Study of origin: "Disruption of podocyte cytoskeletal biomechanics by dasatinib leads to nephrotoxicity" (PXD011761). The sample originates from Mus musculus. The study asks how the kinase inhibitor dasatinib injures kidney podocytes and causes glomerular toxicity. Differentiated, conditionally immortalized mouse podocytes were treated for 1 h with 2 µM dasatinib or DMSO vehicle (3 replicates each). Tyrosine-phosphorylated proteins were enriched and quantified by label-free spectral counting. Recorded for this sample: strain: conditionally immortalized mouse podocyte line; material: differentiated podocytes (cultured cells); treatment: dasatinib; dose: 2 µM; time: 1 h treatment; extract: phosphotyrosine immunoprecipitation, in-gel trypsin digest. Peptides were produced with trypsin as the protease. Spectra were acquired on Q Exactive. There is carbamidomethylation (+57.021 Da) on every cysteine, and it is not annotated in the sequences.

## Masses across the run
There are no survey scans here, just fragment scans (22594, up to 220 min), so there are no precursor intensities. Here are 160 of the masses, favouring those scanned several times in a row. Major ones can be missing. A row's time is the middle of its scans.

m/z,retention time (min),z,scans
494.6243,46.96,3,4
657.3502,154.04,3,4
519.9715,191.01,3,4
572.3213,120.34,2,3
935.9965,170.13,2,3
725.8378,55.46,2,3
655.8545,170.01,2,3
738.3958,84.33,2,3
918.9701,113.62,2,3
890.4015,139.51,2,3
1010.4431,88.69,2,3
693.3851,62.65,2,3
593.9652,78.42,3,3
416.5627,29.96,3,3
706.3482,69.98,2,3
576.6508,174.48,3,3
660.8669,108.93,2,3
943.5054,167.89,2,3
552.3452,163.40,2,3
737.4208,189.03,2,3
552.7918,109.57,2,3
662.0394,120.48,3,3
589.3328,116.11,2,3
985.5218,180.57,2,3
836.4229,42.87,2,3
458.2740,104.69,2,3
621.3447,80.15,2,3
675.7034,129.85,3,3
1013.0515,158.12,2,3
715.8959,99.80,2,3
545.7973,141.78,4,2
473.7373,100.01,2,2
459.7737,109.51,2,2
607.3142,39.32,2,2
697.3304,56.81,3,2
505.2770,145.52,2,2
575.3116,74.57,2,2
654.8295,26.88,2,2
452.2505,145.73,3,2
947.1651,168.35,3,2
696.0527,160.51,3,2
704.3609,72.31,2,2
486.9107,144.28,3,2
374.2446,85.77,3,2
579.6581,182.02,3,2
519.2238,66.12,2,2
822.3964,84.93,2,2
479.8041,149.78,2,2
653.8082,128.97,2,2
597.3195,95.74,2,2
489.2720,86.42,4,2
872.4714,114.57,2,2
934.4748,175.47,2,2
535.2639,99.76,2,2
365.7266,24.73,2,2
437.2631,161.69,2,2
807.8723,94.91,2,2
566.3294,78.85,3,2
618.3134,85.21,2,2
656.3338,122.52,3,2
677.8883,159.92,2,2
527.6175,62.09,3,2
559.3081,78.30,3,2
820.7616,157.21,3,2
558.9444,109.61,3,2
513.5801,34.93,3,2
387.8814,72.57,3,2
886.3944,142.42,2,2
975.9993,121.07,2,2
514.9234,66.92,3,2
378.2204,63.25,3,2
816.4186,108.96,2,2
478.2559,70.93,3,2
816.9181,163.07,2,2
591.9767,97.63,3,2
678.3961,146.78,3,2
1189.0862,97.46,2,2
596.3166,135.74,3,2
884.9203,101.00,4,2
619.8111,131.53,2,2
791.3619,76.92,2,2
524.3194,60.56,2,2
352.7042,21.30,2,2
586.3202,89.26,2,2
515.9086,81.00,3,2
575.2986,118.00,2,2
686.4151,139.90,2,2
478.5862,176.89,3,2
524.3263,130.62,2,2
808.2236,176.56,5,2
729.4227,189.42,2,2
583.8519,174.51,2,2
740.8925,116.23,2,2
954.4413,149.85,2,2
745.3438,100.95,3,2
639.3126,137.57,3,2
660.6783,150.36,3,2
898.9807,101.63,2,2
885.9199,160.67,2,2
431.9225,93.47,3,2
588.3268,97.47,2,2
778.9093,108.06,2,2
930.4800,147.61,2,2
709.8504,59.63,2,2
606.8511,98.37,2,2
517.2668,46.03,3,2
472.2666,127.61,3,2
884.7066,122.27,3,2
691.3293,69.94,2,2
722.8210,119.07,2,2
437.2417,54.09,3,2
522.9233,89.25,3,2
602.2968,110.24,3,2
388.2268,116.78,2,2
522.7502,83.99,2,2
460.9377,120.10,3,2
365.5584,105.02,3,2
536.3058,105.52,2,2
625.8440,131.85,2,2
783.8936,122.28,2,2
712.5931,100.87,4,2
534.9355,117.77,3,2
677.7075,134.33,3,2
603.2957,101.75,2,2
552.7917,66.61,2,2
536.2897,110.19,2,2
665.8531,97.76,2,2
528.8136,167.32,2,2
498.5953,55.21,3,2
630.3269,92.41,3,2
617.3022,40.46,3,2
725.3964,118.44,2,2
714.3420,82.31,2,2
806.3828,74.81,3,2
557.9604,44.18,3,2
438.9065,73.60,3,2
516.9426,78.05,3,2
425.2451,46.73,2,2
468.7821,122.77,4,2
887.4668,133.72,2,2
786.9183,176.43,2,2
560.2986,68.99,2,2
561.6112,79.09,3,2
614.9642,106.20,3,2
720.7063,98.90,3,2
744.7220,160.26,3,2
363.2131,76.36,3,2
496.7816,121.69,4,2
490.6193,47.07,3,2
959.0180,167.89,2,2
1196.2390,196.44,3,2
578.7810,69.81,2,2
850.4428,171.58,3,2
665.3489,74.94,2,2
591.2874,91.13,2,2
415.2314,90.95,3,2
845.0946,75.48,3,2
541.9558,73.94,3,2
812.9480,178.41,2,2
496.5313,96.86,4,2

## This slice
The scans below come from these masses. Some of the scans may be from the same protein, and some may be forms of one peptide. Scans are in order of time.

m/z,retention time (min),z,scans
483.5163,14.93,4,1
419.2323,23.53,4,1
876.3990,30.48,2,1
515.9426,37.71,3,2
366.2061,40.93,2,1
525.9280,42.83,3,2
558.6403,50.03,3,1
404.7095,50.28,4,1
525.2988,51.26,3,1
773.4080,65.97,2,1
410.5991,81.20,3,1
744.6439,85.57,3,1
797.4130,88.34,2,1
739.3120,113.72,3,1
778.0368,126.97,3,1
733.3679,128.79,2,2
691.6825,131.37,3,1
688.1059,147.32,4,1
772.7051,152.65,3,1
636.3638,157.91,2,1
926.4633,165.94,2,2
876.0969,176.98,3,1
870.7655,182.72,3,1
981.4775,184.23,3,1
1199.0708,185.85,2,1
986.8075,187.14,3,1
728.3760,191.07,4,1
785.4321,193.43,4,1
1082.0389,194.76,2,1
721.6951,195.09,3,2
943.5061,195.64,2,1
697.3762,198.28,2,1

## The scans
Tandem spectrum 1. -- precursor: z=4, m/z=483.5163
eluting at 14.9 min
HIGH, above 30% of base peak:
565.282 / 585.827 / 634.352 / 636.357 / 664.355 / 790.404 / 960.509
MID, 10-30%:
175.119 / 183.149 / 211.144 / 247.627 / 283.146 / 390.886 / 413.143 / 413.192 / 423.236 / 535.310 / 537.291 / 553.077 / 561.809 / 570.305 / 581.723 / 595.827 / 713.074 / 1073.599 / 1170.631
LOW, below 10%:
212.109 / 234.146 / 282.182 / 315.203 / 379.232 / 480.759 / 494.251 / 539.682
Annotation:
183.149 → internal PL-CO
211.144 → internal PL
212.109 → b3 2+
247.627 → b4 2+
282.182 → internal PLA
283.146 → b5 2+
379.232 → internal PPLA
390.886 → y11 3+
423.236 → y12 3+
480.759 → y9 2+
494.251 → b4
537.291 → a5
565.282 → b5
585.827 → y11 2+
634.352 → y12 2+
636.357 → a6
664.355 → b6
790.404 → y7
960.509 → y9
1073.599 → y10
1170.631 → y11
Peptide call: RHEAAVPPLAVSSSRPEK, strong

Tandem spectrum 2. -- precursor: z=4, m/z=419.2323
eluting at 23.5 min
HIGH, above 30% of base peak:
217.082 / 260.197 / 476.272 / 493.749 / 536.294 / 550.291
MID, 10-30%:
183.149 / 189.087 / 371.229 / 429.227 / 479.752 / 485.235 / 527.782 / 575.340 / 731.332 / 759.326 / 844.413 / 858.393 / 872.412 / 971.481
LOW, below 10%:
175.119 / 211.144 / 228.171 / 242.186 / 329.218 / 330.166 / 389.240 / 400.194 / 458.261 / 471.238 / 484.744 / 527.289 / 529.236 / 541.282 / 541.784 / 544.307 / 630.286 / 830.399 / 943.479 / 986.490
Annotation:
189.087 → internal SE-CO
211.144 → b2-NH3
217.082 → internal SE
228.171 → b2
242.186 → y2-H2O
260.197 → y2
329.218 → b3
330.166 → internal VTE
371.229 → y3-H2O
389.240 → y3
400.194 → internal ENR
429.227 → b7 2+
458.261 → b4
476.272 → y4
484.744 → b8-H2O 2+
485.235 → b8-NH3 2+
493.749 → b8 2+
529.236 → internal EENR
541.282 → b9-H2O 2+
541.784 → b9-H2O 2+ M+1
544.307 → y9 2+
550.291 → b9 2+
575.340 → y5
986.490 → b8
Peptide call: KVTEENRELVSELK, very strong

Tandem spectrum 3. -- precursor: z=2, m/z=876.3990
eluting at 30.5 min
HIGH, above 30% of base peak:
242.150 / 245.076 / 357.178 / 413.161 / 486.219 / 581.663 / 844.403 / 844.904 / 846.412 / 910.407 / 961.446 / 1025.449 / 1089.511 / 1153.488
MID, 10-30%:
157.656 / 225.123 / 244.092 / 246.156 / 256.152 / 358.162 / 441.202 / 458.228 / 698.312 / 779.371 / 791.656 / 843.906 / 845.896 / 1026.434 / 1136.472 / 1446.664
Annotation:
357.178 → b3
458.228 → a4
486.219 → b4
698.312 → y12 2+
844.403 → precursor-CH4SO 2+
844.904 → precursor-CH4SO 2+ M+1
Peptide call: VQEEGM[+15.9949]DSEIGCLIR, weak

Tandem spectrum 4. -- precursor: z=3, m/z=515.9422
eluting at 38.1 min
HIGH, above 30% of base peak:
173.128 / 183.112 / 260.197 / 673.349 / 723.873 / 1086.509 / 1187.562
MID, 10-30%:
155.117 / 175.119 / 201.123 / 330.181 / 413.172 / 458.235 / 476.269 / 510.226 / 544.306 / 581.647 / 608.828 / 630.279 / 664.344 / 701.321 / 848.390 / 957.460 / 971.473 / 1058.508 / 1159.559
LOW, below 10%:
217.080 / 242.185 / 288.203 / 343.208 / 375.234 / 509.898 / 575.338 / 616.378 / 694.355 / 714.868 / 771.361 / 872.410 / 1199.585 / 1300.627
Relative to scan 2, the neutral mass is about 128.10 Da lighter. The peaks in common include scan 2's y2, y4, y5 and y9 2+. Shifted by that mass: that scan's b3 to 201.123 (b2 here).
Annotation:
173.128 → a2
183.112 → b2-H2O
201.123 → b2
217.080 → internal SE
242.185 → y2-H2O
260.197 → y2
476.269 → y4
544.306 → y9 2+
575.338 → y5
608.828 → y10 2+
664.344 → y11-H2O 2+
673.349 → y11 2+
714.868 → y12-H2O 2+
723.873 → y12 2+
971.473 → b8
Peptide call: VTEENRELVSELK, very strong

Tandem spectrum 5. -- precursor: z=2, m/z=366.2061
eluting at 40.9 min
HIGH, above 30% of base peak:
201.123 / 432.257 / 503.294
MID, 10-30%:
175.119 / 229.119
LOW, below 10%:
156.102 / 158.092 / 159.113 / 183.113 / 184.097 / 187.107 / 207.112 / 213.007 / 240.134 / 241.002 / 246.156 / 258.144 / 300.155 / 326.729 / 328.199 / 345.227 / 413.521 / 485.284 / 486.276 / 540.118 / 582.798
Annotation:
158.092 → y1-NH3
159.113 → internal SV-CO
175.119 → y1
187.107 → internal SV
201.123 → a2
229.119 → b2
240.134 → internal ASV-H2O
246.156 → y2
258.144 → internal ASV
300.155 → b3
328.199 → y3-NH3
345.227 → y3
432.257 → y4
485.284 → y5-H2O
503.294 → y5
Peptide call: DLASVAR, very strong

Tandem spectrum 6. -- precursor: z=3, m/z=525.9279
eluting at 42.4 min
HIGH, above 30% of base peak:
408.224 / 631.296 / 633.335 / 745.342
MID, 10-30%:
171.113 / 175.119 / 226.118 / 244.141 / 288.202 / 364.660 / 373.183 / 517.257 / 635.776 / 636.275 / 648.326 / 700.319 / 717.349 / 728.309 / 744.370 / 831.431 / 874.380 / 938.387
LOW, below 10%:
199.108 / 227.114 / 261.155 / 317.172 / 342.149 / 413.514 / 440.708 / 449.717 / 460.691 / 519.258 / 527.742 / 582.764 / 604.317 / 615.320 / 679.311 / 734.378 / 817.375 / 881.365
Annotation:
171.113 → internal PT-CO
199.108 → internal PT
226.118 → internal PQ
227.114 → b2-NH3
244.141 → b2
261.155 → y3
317.172 → y6 2+
364.660 → b6-NH3 2+
408.224 → y4
517.257 → b4
519.258 → y5-NH3
631.296 → b5
633.335 → y6
717.349 → y7-NH3
728.309 → b6-NH3
734.378 → y7
745.342 → b6
831.431 → y8
Peptide call: SRLCNNPTPQFGGK, very strong

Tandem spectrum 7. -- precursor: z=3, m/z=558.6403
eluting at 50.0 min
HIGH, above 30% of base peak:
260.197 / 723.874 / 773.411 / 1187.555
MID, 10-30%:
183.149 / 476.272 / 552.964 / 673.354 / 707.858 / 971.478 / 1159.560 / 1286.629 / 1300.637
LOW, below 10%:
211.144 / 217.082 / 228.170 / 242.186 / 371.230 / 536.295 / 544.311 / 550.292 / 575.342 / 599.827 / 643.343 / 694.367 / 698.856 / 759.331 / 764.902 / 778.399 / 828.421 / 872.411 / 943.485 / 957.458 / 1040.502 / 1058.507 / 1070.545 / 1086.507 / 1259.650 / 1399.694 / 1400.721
Same neutral mass as scan 2, at another charge, but 27 min later. Shared peaks include that scan's b2, b9 2+, y2, y4, y5 and y9 2+.
Annotation:
211.144 → b2-NH3
217.082 → internal SE
228.170 → b2
242.186 → y2-H2O
260.197 → y2
371.230 → y3-H2O
476.272 → y4
544.311 → y9 2+
550.292 → b9 2+
552.964 → precursor-NH3 3+
575.342 → y5
599.827 → b10 2+
643.343 → b11 2+
673.354 → y11 2+
698.856 → b12-H2O 2+
707.858 → b12 2+
723.874 → y12 2+
764.902 → y13-NH3 2+
773.411 → y13 2+
Peptide call: KVTEENRELVSELK, very strong

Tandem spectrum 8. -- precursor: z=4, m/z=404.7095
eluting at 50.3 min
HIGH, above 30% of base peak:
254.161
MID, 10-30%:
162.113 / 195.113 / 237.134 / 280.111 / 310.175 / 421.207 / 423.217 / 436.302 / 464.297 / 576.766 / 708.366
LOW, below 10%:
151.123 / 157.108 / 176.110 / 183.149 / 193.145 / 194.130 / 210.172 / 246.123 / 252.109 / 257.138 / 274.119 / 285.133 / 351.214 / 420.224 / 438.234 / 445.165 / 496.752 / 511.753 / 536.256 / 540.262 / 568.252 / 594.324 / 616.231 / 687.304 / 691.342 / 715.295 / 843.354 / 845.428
Annotation:
176.110 → b3 2+
195.113 → internal PP
237.134 → b2-NH3
252.109 → internal HN
254.161 → b2
257.138 → internal FH-CO
274.119 → internal LC
285.133 → internal FH
310.175 → y2
351.214 → b3
420.224 → y3-H2O
421.207 → y3-NH3
423.217 → y7 2+
436.302 → a4
438.234 → y3
445.165 → internal CFH
464.297 → b4
496.752 → y8 2+
511.753 → b8 2+
540.262 → b9 2+
568.252 → y9-NH3 2+
576.766 → y9 2+
594.324 → y5
691.342 → y6-NH3
708.366 → y6
845.428 → y7
Peptide call: RPPLCFHNGVQYK, very strong

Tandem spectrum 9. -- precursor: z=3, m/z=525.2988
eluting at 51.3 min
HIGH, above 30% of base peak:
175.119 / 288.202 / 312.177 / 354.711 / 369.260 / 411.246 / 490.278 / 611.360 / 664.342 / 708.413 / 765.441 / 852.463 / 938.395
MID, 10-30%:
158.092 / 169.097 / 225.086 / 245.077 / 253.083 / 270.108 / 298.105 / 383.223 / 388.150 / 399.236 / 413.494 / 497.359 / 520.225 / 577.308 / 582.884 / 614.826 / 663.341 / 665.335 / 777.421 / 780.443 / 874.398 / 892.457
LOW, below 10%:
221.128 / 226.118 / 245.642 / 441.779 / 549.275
Annotation:
158.092 → y1-NH3
175.119 → y1
245.642 → y4 2+
369.260 → b3
399.236 → b7 2+
490.278 → y4
497.359 → b4
577.308 → y5
664.342 → y6
777.421 → y7
780.443 → b7-NH3
892.457 → y8
Peptide call: RLVKGQDLSSPAFR, very strong

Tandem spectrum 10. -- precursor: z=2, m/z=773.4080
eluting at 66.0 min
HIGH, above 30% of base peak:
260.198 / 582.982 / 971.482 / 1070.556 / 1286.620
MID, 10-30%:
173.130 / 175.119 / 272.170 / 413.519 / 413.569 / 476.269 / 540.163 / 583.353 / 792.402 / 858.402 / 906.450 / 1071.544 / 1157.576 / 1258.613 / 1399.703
Same neutral mass as scan 4, in a different charge state, but 28 min later. The peaks in common include that scan's b8, y2 and y4.
Annotation:
173.130 → a2
260.198 → y2
476.269 → y4
858.402 → b7
971.482 → b8
1070.556 → b9
1157.576 → b10
1286.620 → b11
1399.703 → b12
Peptide call: VTEENRELVSELK, very strong

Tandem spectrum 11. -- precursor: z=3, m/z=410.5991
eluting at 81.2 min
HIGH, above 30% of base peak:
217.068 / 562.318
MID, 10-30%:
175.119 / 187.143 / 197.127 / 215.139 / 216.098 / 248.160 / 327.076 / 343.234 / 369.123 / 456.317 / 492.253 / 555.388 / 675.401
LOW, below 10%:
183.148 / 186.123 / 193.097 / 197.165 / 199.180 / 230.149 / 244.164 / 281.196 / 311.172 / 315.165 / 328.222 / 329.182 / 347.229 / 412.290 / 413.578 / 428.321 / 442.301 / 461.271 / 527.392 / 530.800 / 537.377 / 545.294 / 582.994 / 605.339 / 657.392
Annotation:
230.149 → b2
248.160 → y2
311.172 → internal LTN-H2O
315.165 → internal TNV
328.222 → internal TLI
329.182 → internal LTN
343.234 → b3
347.229 → y3
428.321 → a4
456.317 → b4
461.271 → y4
527.392 → a5
537.377 → b5-H2O
545.294 → y5-NH3
555.388 → b5
562.318 → y5
657.392 → y6-H2O
675.401 → y6
Peptide call: KTLIVLTNVTK, very strong

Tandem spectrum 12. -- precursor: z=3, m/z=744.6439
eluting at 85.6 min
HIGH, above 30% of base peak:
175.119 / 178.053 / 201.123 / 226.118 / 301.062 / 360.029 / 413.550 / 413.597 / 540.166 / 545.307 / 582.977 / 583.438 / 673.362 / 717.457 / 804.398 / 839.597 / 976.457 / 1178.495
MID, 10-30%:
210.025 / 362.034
Annotation:
175.119 → y1
545.307 → y4
673.362 → y5
804.398 → y6
976.457 → y8
1178.495 → y10
Peptide call: DNKDTFGEM[+15.9949]SDGDMQEQLR, strong

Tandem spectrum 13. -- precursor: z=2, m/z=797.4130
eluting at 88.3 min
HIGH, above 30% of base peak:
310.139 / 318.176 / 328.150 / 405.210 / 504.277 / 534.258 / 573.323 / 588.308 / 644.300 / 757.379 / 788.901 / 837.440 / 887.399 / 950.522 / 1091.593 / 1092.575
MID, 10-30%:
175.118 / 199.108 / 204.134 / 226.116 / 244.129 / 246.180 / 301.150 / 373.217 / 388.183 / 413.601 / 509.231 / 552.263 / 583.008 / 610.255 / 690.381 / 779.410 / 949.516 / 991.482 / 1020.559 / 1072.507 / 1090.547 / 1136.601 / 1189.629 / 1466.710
Annotation:
204.134 → y2
226.116 → b2-H2O
244.129 → b2
301.150 → y3-NH3
318.176 → y3
388.183 → y4-NH3
405.210 → y4
504.277 → y5
644.300 → b6
690.381 → y7
757.379 → b7
788.901 → precursor-NH3 2+
837.440 → y8
950.522 → y9
991.482 → b9
1090.547 → b10
1189.629 → b11
Peptide call: KDNTGQIFSVVSNGK, very strong

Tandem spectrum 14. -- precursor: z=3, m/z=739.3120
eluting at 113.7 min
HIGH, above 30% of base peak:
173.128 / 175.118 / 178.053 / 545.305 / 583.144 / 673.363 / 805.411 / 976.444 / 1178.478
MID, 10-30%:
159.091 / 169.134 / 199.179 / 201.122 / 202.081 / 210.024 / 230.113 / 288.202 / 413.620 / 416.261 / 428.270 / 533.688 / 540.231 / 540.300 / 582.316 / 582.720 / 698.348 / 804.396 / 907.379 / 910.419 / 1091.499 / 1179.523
Against scan 12, the neutral mass is about 16.00 Da lighter. The peaks in common include scan 12's y1, y4, y5, y6 and y8.
Annotation:
175.118 → y1
202.081 → a2
288.202 → y2
416.261 → y3
545.305 → y4
673.363 → y5
804.396 → y6
907.379 → b8
976.444 → y8
Peptide call: DNKDTFGEMSDGDMQEQLR, very strong

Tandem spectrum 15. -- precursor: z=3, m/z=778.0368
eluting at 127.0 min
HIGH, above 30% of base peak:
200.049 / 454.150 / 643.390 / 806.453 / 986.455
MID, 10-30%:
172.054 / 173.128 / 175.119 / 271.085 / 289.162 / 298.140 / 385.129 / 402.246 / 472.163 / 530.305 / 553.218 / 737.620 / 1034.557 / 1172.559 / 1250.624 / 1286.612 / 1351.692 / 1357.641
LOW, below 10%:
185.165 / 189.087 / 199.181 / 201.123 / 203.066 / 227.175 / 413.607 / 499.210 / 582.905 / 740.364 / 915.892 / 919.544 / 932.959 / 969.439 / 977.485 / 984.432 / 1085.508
Annotation:
175.119 → y1
203.066 → b2
289.162 → y2
298.140 → b3-H2O
402.246 → y3
530.305 → y4
643.390 → y5
806.453 → y6
919.544 → y7
1034.557 → y8
1250.624 → y10
1351.692 → y11
Peptide call: DSISTM[+15.9949]SDKTSEDLYLQLNR, very strong

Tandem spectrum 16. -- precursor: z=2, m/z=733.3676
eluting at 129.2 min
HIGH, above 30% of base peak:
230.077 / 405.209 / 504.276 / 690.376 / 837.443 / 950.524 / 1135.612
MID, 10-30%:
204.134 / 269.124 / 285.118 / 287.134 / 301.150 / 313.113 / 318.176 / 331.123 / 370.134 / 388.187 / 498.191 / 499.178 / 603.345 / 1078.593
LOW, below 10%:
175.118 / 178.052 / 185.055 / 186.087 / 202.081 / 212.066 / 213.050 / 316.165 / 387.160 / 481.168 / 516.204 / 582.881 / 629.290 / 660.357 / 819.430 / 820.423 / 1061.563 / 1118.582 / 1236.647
Against scan 13, this peptide measures about 128.09 Da lighter. Shared peaks include scan 13's y2, y3, y4, y5, y7, y8 and y9. Shifted by that mass: that scan's b6 to 516.204 (b5 here), b7 to 629.290 (b6 here).
Annotation:
186.087 → internal GQ
202.081 → a2
204.134 → y2
212.066 → b2-H2O
213.050 → b2-NH3
230.077 → b2
269.124 → internal TGQ-H2O
287.134 → internal TGQ
301.150 → y3-NH3
313.113 → b3-H2O
318.176 → y3
331.123 → b3
370.134 → b4-H2O
388.187 → y4-NH3
405.209 → y4
498.191 → b5-H2O
499.178 → b5-NH3
504.276 → y5
516.204 → b5
603.345 → y6
629.290 → b6
690.376 → y7
819.430 → y8-H2O
820.423 → y8-NH3
837.443 → y8
950.524 → y9
1061.563 → y10-NH3
1078.593 → y10
1118.582 → y11-NH3
1135.612 → y11
1236.647 → y12
Peptide call: DNTGQIFSVVSNGK, very strong

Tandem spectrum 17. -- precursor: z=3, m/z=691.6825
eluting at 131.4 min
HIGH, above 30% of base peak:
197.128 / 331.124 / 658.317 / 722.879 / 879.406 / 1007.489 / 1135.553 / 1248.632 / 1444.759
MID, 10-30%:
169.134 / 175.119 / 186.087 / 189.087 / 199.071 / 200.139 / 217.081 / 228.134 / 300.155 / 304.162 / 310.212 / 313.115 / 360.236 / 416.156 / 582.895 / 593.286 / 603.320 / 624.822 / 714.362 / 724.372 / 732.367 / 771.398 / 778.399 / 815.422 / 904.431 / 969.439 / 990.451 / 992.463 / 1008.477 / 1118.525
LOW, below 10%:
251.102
Annotation:
169.134 → internal PV-CO
186.087 → internal GQ
189.087 → a2
197.128 → internal PV
199.071 → b2-H2O
200.139 → internal NL-CO
217.081 → b2
228.134 → internal NL
310.212 → internal PVI
313.115 → b3-H2O
331.124 → b3
360.236 → y3
603.320 → y5
624.822 → y10 2+
714.362 → y6-H2O
722.879 → y12 2+
732.367 → y6
778.399 → y13-NH3 2+
815.422 → y14 2+
990.451 → y8-NH3
1007.489 → y8
1118.525 → y9-NH3
1135.553 → y9
1248.632 → y10
1444.759 → y12
Peptide call: DTNLGQPVIQQFEQDGRK, very strong

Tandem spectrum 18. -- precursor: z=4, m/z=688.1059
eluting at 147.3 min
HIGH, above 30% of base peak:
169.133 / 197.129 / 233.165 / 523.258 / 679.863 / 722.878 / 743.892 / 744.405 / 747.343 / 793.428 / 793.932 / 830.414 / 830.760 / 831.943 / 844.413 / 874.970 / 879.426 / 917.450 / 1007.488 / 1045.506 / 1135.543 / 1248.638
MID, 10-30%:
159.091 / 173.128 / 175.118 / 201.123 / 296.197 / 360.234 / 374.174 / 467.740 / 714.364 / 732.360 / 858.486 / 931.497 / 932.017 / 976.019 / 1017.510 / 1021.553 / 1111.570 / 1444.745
Against scan 17, this peptide measures about 676.37 Da heavier. Recurring here: that scan's y3, y6, y9, y12 and y12 2+. Shifted by that mass: that scan's b3 to 1007.488 (b8 here).
Annotation:
159.091 → y4 3+
233.165 → a2
360.234 → y3
714.364 → y12-NH3 2+
722.878 → y12 2+
732.360 → y6
747.343 → internal PYRDTN
830.414 → y21 3+
879.426 → y7
1007.488 → b8
1135.543 → y9
1444.745 → y12
Peptide call: FLPYRDTNLGQPVIQQFEQDGRK, strong

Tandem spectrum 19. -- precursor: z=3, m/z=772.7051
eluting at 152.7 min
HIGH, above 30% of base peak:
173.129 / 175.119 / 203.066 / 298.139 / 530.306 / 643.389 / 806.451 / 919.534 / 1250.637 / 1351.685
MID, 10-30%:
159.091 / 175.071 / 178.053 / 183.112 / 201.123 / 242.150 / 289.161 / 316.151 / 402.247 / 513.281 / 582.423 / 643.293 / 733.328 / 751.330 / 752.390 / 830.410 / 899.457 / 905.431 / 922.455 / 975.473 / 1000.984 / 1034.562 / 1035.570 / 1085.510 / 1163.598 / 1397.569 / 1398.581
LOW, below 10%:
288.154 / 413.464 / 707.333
Against scan 15, the neutral mass is about 16.00 Da lighter. The peaks in common include that scan's y3, y4, y5, y6, y7, y8, y10 and y11.
Annotation:
173.129 → internal SI-CO
175.071 → a2
175.119 → y1
183.112 → internal SI-H2O
201.123 → internal SI
203.066 → b2
242.150 → internal LQ
288.154 → a3
289.161 → y2
298.139 → b3-H2O
316.151 → b3
402.247 → y3
513.281 → y4-NH3
530.306 → y4
643.389 → y5
806.451 → y6
919.534 → y7
1000.984 → y17 2+
1034.562 → y8
1035.570 → y8 M+1
1163.598 → y9
1250.637 → y10
1351.685 → y11
1397.569 → b13
Peptide call: DSISTMSDKTSEDLYLQLNR, very strong

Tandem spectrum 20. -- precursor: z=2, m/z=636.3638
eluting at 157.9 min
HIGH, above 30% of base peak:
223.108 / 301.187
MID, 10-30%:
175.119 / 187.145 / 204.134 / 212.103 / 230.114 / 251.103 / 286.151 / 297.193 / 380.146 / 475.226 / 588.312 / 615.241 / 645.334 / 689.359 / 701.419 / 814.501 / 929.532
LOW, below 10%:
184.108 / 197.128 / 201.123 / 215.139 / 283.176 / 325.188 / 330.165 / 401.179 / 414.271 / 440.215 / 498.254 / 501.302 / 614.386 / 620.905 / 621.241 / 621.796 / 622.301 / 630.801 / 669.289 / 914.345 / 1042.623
Annotation:
187.145 → internal TL-CO
197.128 → internal TL-H2O
201.123 → internal LS
204.134 → y2
212.103 → b3-H2O
215.139 → internal TL
230.114 → b3
283.176 → y3-H2O
301.187 → y3
325.188 → b4-H2O
330.165 → internal TLD
414.271 → y4
440.215 → b5-H2O
501.302 → y5
614.386 → y6
701.419 → y7
814.501 → y8
929.532 → y9
1042.623 → y10
Peptide call: AGTLDLSLSLPGK, very strong

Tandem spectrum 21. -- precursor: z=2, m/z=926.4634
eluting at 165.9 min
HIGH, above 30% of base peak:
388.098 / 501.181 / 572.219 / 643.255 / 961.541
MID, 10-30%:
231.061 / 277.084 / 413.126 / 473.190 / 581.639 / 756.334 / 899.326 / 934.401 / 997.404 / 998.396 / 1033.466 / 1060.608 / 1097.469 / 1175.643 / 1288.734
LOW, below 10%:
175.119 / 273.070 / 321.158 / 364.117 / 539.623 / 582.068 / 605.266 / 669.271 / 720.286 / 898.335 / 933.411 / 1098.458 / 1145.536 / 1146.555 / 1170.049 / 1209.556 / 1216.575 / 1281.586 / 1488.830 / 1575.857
Annotation:
175.119 → y1
277.084 → b2
364.117 → b3
961.541 → y8
1060.608 → y9
1175.643 → y10
1288.734 → y11
1488.830 → y13
1575.857 → y14
Peptide call: M[+15.9949]ESAELDVPIQSIFTR, strong

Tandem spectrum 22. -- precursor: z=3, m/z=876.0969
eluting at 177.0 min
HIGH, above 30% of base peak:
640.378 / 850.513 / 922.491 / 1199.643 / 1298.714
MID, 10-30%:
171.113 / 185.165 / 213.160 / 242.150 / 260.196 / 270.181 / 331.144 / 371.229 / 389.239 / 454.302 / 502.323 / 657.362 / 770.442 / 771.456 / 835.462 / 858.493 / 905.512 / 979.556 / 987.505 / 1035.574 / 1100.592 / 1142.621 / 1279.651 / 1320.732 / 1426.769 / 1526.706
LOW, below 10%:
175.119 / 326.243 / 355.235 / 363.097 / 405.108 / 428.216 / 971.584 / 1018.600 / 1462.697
Annotation:
260.196 → y2
331.144 → internal ICG
363.097 → internal SCD
371.229 → y3-H2O
389.239 → y3
405.108 → internal CDE
428.216 → internal DLQA
502.323 → y4
657.362 → b6
770.442 → b7
835.462 → y7
858.493 → y8-CH4SO
922.491 → y8
971.584 → y9-CH4SO
987.505 → b9
1035.574 → y9
1100.592 → b10
1279.651 → y11
1526.706 → y13
Peptide call: TKDLQAICGLSCDELSSM[+15.9949]VLELK, very strong
Likely interfering peptide: VLIQVGYEPLPPTIGR, 2+, precursor 876.51. Ions: y1 175.119, b2 213.160, b3 326.243, b4 454.302, y6 640.378, y8 850.513, y9 979.556, y10 1142.621, y11 1199.643, y12 1298.714, y13 1426.769

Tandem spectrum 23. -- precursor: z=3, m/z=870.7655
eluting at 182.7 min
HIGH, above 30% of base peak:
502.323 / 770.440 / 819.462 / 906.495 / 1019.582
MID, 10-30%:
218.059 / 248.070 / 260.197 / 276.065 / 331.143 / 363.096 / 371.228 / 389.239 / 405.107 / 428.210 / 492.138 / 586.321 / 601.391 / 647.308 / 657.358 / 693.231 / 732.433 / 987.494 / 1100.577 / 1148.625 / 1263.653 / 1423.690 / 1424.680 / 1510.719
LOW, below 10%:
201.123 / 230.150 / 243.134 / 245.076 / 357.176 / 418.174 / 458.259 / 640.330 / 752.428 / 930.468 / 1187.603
Compared with scan 22, the neutral mass is about 15.99 Da lighter. The peaks in common include that scan's b6, b7, b9, b10, y2, y3 and y4. Shifted by that mass: that scan's y7 to 819.462, y8 to 906.495, y9 to 1019.582, y11 to 1263.653, y13 to 1510.719.
Annotation:
201.123 → internal LS
218.059 → internal CG
230.150 → b2
243.134 → internal EL
245.076 → internal DE
248.070 → internal SC
260.197 → y2
276.065 → internal CD
331.143 → internal ICG
357.176 → internal DLQ
363.096 → internal SCD
371.228 → y3-H2O
389.239 → y3
405.107 → internal CDE
418.174 → internal CGLS
458.259 → b4
492.138 → internal SCDE
502.323 → y4
586.321 → b5
601.391 → y5
640.330 → b6-NH3
657.358 → b6
732.433 → y6
752.428 → b7-H2O
770.440 → b7
819.462 → y7
906.495 → y8
930.468 → b8
987.494 → b9
1019.582 → y9
1100.577 → b10
1148.625 → y10
1187.603 → b11
1263.653 → y11
1423.690 → y12
1510.719 → y13
Peptide call: TKDLQAICGLSCDELSSMVLELK, very strong

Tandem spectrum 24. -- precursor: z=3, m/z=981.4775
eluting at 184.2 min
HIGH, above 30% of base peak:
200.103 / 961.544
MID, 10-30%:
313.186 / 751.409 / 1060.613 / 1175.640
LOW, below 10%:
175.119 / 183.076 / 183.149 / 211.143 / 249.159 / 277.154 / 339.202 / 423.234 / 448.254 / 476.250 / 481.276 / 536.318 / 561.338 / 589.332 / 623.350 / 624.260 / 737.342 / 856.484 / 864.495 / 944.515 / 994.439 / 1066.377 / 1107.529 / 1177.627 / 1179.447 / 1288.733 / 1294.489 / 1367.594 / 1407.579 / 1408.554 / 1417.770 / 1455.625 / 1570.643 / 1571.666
Against scan 21, the neutral mass is about 1090.50 Da heavier. Shared peaks include that scan's y1, y8, y9, y10 and y11. Moved by the same mass: scan 21's b2 to 1367.594 (b11 here).
Annotation:
175.119 → y1
183.076 → b2-NH3
183.149 → internal PI-CO
200.103 → b2
211.143 → internal PI
249.159 → internal LY-CO
277.154 → internal LY
313.186 → b3
339.202 → internal PIQ
423.234 → y3
448.254 → a4
476.250 → b4
481.276 → y8 2+
536.318 → y4
561.338 → a5
589.332 → b5
623.350 → y5
751.409 → y6
864.495 → y7
944.515 → y8-NH3
961.544 → y8
1060.613 → y9
1175.640 → y10
1288.733 → y11
1367.594 → b11
1417.770 → y12
Peptide call: AQLYIDCDKMESAELDVPIQSIFTR, very strong

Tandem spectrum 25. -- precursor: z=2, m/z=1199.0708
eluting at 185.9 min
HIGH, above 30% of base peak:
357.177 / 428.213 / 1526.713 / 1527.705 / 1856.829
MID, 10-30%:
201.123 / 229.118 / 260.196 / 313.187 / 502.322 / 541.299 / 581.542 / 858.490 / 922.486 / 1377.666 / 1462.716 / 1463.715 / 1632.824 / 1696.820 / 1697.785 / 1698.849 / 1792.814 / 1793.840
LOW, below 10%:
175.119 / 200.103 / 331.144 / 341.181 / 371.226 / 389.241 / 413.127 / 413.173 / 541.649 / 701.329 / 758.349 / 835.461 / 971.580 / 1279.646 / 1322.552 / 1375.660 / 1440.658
Relative to scan 22, the neutral mass is about 229.14 Da lighter. Shared peaks include that scan's y2, y3, y4, y7, y8, y11 and y13. Shifted by that mass: scan 22's b6 to 428.213 (b4 here), b7 to 541.299 (b5 here), b9 to 758.349 (b7 here).
Annotation:
200.103 → internal QA
201.123 → a2
229.118 → b2
260.196 → y2
313.187 → internal LQA
331.144 → internal ICG
357.177 → b3
371.226 → y3-H2O
389.241 → y3
428.213 → b4
502.322 → y4
541.299 → b5
701.329 → b6
758.349 → b7
835.461 → y7
858.490 → y8-CH4SO
922.486 → y8
971.580 → y9-CH4SO
1279.646 → y11
1462.716 → y13-CH4SO
1463.715 → y13-CH4SO M+1
1526.713 → y13
1527.705 → y13 M+1
1632.824 → y15-CH4SO
1696.820 → y15
1856.829 → y16
Peptide call: DLQAICGLSCDELSSM[+15.9949]VLELK, very strong

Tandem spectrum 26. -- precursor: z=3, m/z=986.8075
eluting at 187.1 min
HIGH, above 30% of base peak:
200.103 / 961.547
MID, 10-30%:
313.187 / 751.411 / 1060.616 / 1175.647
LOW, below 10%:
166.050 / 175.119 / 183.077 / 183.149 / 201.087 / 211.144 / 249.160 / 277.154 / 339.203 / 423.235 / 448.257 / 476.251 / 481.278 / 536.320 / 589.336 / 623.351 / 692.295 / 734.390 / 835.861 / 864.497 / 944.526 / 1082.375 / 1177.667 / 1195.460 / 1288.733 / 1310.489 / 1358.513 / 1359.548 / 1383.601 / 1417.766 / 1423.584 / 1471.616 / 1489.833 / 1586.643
Compared with scan 24, this peptide measures about 15.99 Da heavier. Shared peaks include that scan's y6, y7, y8, y8 2+, y9, y10, y11 and y12. Moved by the same mass: scan 24's b11 to 1383.601.
Annotation:
175.119 → y1
183.077 → b2-NH3
183.149 → internal PI-CO
200.103 → b2
201.087 → internal AE
211.144 → internal PI
249.160 → internal LY-CO
277.154 → internal LY
313.187 → b3
339.203 → internal PIQ
423.235 → y3
448.257 → a4
476.251 → b4
481.278 → y8 2+
536.320 → y4
589.336 → b5
623.351 → y5
692.295 → b11 2+
734.390 → y6-NH3
751.411 → y6
835.861 → b14 2+
864.497 → y7
944.526 → y8-NH3
961.547 → y8
1060.616 → y9
1175.647 → y10
1288.733 → y11
1383.601 → b11
1417.766 → y12
Peptide call: AQLYIDCDKM[+15.9949]ESAELDVPIQSIFTR, very strong

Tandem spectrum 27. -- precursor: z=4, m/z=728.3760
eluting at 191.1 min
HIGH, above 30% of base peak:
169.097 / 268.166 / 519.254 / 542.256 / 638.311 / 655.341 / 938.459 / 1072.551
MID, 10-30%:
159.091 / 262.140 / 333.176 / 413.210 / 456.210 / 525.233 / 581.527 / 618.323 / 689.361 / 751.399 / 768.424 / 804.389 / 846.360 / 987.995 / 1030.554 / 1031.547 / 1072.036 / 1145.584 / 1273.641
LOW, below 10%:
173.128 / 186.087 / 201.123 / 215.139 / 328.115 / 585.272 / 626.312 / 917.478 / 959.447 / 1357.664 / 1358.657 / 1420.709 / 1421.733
Annotation:
159.091 → immonium W
169.097 → internal PA
186.087 → internal NA
215.139 → a2
262.140 → y2
268.166 → internal PAV
328.115 → internal PDD
333.176 → y3
456.210 → internal PDDK
519.254 → y4
525.233 → b5-NH3
542.256 → b5
618.323 → y5
638.311 → b6-NH3
655.341 → b6
689.361 → y6
751.399 → b7-NH3
768.424 → b7
804.389 → y7
917.478 → y8
938.459 → y16 2+
987.995 → y17 2+
1030.554 → y9
1072.036 → y19 2+
1145.584 → y10
1273.641 → y11
1420.709 → y12
Peptide call: IENANLIPAVPDDKFQDLLDAVWADK, very strong

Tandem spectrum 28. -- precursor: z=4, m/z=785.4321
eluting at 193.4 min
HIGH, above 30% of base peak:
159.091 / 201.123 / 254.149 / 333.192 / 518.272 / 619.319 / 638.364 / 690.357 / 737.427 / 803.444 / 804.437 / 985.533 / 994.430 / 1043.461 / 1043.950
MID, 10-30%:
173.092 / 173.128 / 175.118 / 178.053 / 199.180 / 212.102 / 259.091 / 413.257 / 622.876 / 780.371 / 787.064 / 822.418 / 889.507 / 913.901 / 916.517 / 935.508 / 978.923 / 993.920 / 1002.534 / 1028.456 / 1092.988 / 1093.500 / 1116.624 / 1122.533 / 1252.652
Annotation:
159.091 → immonium W
212.102 → b3-H2O
333.192 → y2
518.272 → y4
619.319 → y5
638.364 → internal PGKQQV
690.357 → y6
803.444 → y7
916.517 → y8
Peptide call: AGTLDLSLSLPGKQQVVSVEEALLATGQWK, weak

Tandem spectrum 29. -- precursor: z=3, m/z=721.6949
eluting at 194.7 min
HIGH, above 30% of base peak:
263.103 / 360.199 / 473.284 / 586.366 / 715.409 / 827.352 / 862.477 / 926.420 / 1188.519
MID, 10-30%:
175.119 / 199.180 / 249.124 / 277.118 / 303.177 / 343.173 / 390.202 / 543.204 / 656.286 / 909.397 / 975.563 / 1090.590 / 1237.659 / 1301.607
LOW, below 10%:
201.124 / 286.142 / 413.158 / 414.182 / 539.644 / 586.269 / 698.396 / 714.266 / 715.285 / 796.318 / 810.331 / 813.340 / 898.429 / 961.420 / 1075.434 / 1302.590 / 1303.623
Annotation:
175.119 → y1
249.124 → internal FE-CO
263.103 → internal FD
277.118 → internal FE
303.177 → y3
343.173 → y4-NH3
360.199 → y4
390.202 → internal IFE
473.284 → y5
543.204 → internal PESGGD
586.366 → y6
656.286 → b7
715.409 → y7
810.331 → b9-NH3
827.352 → b9
862.477 → y8
898.429 → a10
909.397 → b10-NH3
926.420 → b10
975.563 → y9
1090.590 → y10
1188.519 → b12
1237.659 → y11
1301.607 → b13
Peptide call: IPESGGDNGVFDIFELIGGAR, very strong

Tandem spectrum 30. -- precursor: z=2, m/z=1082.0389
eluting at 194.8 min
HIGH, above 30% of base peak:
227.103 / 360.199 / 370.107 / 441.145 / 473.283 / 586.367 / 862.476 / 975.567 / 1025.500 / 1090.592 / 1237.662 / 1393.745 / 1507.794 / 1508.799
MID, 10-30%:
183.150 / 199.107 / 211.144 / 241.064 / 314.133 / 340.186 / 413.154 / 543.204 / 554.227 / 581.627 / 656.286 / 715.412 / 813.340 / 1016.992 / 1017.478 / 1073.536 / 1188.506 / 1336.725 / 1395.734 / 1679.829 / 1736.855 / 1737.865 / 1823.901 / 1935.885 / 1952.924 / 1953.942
The same neutral mass as scan 29, at another charge and at about the same time. Shared peaks include that scan's y4, y5, y6, y7, y8, y9, y10 and y11.
Annotation:
183.150 → a2
199.107 → internal PE-CO
211.144 → b2
227.103 → internal PE
314.133 → internal PES
340.186 → b3
360.199 → y4
473.283 → y5
543.204 → internal PESGGD
586.367 → y6
656.286 → b7
715.412 → y7
862.476 → y8
975.567 → y9
1016.992 → y20-NH3 2+
1025.500 → y20 2+
1073.536 → precursor-NH3 2+
1090.592 → y10
1188.506 → b12
1237.662 → y11
1336.725 → y12
1393.745 → y13
1507.794 → y14
1508.799 → y14 M+1
1679.829 → y16
1736.855 → y17
1737.865 → y17 M+1
1823.901 → y18
1935.885 → y19-NH3
1952.924 → y19
1953.942 → y19 M+1
Peptide call: IPESGGDNGVFDIFELIGGAR, very strong

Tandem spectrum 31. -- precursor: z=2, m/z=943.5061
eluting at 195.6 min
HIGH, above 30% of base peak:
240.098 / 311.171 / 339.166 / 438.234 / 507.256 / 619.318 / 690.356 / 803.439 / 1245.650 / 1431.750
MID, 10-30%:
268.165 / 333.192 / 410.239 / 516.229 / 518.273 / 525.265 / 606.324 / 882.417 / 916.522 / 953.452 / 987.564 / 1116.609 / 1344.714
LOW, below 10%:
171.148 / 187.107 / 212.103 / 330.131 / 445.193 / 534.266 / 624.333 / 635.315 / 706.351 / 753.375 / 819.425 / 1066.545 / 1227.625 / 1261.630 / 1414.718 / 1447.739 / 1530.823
Annotation:
187.107 → internal VS
240.098 → b2-NH3
330.131 → internal EEA
333.192 → y2
339.166 → b3-NH3
438.234 → b4-NH3
445.193 → internal SVEE
518.273 → y4
525.265 → b5-NH3
619.318 → y5
624.333 → b6-NH3
690.356 → y6
753.375 → b7-NH3
803.439 → y7
882.417 → b8-NH3
916.522 → y8
953.452 → b9-NH3
987.564 → y9
1066.545 → b10-NH3
1116.609 → y10
1227.625 → y11-H2O
1245.650 → y11
1344.714 → y12
1414.718 → y13-NH3
1431.750 → y13
1530.823 → y14
Peptide call: QQVVSVEEALLATGQWK, very strong

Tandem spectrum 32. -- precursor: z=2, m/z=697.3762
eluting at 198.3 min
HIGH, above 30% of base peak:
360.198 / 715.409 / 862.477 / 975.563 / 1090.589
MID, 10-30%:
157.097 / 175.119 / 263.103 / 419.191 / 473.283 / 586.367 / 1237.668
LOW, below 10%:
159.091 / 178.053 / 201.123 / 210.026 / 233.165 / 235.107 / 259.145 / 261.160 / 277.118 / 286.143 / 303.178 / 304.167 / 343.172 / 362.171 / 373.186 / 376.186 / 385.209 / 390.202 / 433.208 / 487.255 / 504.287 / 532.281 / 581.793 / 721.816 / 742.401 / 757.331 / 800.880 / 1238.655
Against scan 29, the neutral mass is about 769.33 Da lighter. Recurring here: scan 29's y4, y5, y6, y7, y8, y9, y10 and y11. Shifted by that mass: that scan's b10 to 157.097 (b2 here), b12 to 419.191 (b4 here), b13 to 532.281 (b5 here).
Annotation:
157.097 → b2
175.119 → y1
233.165 → internal IF-CO
235.107 → internal FD-CO
261.160 → internal IF
263.103 → internal FD
277.118 → internal FE
303.178 → y3
304.167 → b3
343.172 → y4-NH3
360.198 → y4
362.171 → internal VFD
376.186 → internal FDI
390.202 → internal IFE
419.191 → b4
473.283 → y5
532.281 → b5
586.367 → y6
715.409 → y7
862.477 → y8
975.563 → y9
1090.589 → y10
1237.668 → y11
Peptide call: GVFDIFELIGGAR, very strong

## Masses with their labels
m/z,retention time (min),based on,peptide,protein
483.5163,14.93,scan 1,RHEAAVPPLAVSSSRPEK,Zc3h14
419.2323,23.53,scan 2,KVTEENRELVSELK,Thbs1
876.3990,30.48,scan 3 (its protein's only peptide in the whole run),VQEEGM[+15.9949]DSEIGCLIR (uncertain),"Phlpp1, if the peptide is right (rests on one peptide)"
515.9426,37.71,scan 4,VTEENRELVSELK,Thbs1
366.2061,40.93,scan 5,DLASVAR,Thbs1 (or a close relative)
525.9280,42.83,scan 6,SRLCNNPTPQFGGK,Thbs1
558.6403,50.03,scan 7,KVTEENRELVSELK,Thbs1
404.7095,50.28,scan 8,RPPLCFHNGVQYK,Thbs1
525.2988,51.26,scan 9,RLVKGQDLSSPAFR,Thbs1
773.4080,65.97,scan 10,VTEENRELVSELK,Thbs1
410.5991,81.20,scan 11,KTLIVLTNVTK,Mospd2
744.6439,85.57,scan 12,DNKDTFGEM[+15.9949]SDGDMQEQLR,Mxra7
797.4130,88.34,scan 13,KDNTGQIFSVVSNGK,Thbs1
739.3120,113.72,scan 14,DNKDTFGEMSDGDMQEQLR,Mxra7
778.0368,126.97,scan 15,DSISTM[+15.9949]SDKTSEDLYLQLNR,Mospd2
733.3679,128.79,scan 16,DNTGQIFSVVSNGK,Thbs1
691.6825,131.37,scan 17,DTNLGQPVIQQFEQDGRK,F3
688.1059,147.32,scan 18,FLPYRDTNLGQPVIQQFEQDGRK,F3
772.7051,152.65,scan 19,DSISTMSDKTSEDLYLQLNR,Mospd2
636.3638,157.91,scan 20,AGTLDLSLSLPGK,Thbs1
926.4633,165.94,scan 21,M[+15.9949]ESAELDVPIQSIFTR,Thbs1
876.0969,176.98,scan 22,TKDLQAICGLSCDELSSM[+15.9949]VLELK,Thbs1
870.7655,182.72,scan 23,TKDLQAICGLSCDELSSMVLELK,Thbs1
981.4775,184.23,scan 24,AQLYIDCDKMESAELDVPIQSIFTR,Thbs1
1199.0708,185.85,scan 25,DLQAICGLSCDELSSM[+15.9949]VLELK,Thbs1
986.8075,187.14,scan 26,AQLYIDCDKM[+15.9949]ESAELDVPIQSIFTR,Thbs1
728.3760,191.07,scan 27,IENANLIPAVPDDKFQDLLDAVWADK,Thbs1
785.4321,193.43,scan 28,AGTLDLSLSLPGKQQVVSVEEALLATGQWK (uncertain),"Thbs1, if the peptide is right"
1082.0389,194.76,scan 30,IPESGGDNGVFDIFELIGGAR,Thbs1
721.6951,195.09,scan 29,IPESGGDNGVFDIFELIGGAR,Thbs1
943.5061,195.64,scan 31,QQVVSVEEALLATGQWK,Thbs1
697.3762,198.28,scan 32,GVFDIFELIGGAR,Thbs1

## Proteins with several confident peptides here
- Scans 2, 4, 5, 6, 7, 8, 9, 10, 13, 16, 20, 21, 22, 23, 24, 25, 26, 27, 29, 30, 31 and 32: 17 peptides of Thrombospondin-1 (Thbs1, P35441). These scans cover residues 21-41, 47-86, 110-154, 165-196, 263-285, 300-326 and 516-529 of its 1170 residues. 1 of the peptides could also come from a close relative. Scan 28 may belong here too.
- Scans 11, 15 and 19: 2 peptides of Motile sperm domain-containing protein 2 (Mospd2, Q9CWP6). These scans cover residues 347-357 and 457-476 of its 518 residues.
- Scans 17 and 18: 2 peptides of Tissue factor (F3, P20352). These scans cover residues 132-154 of its 294 residues.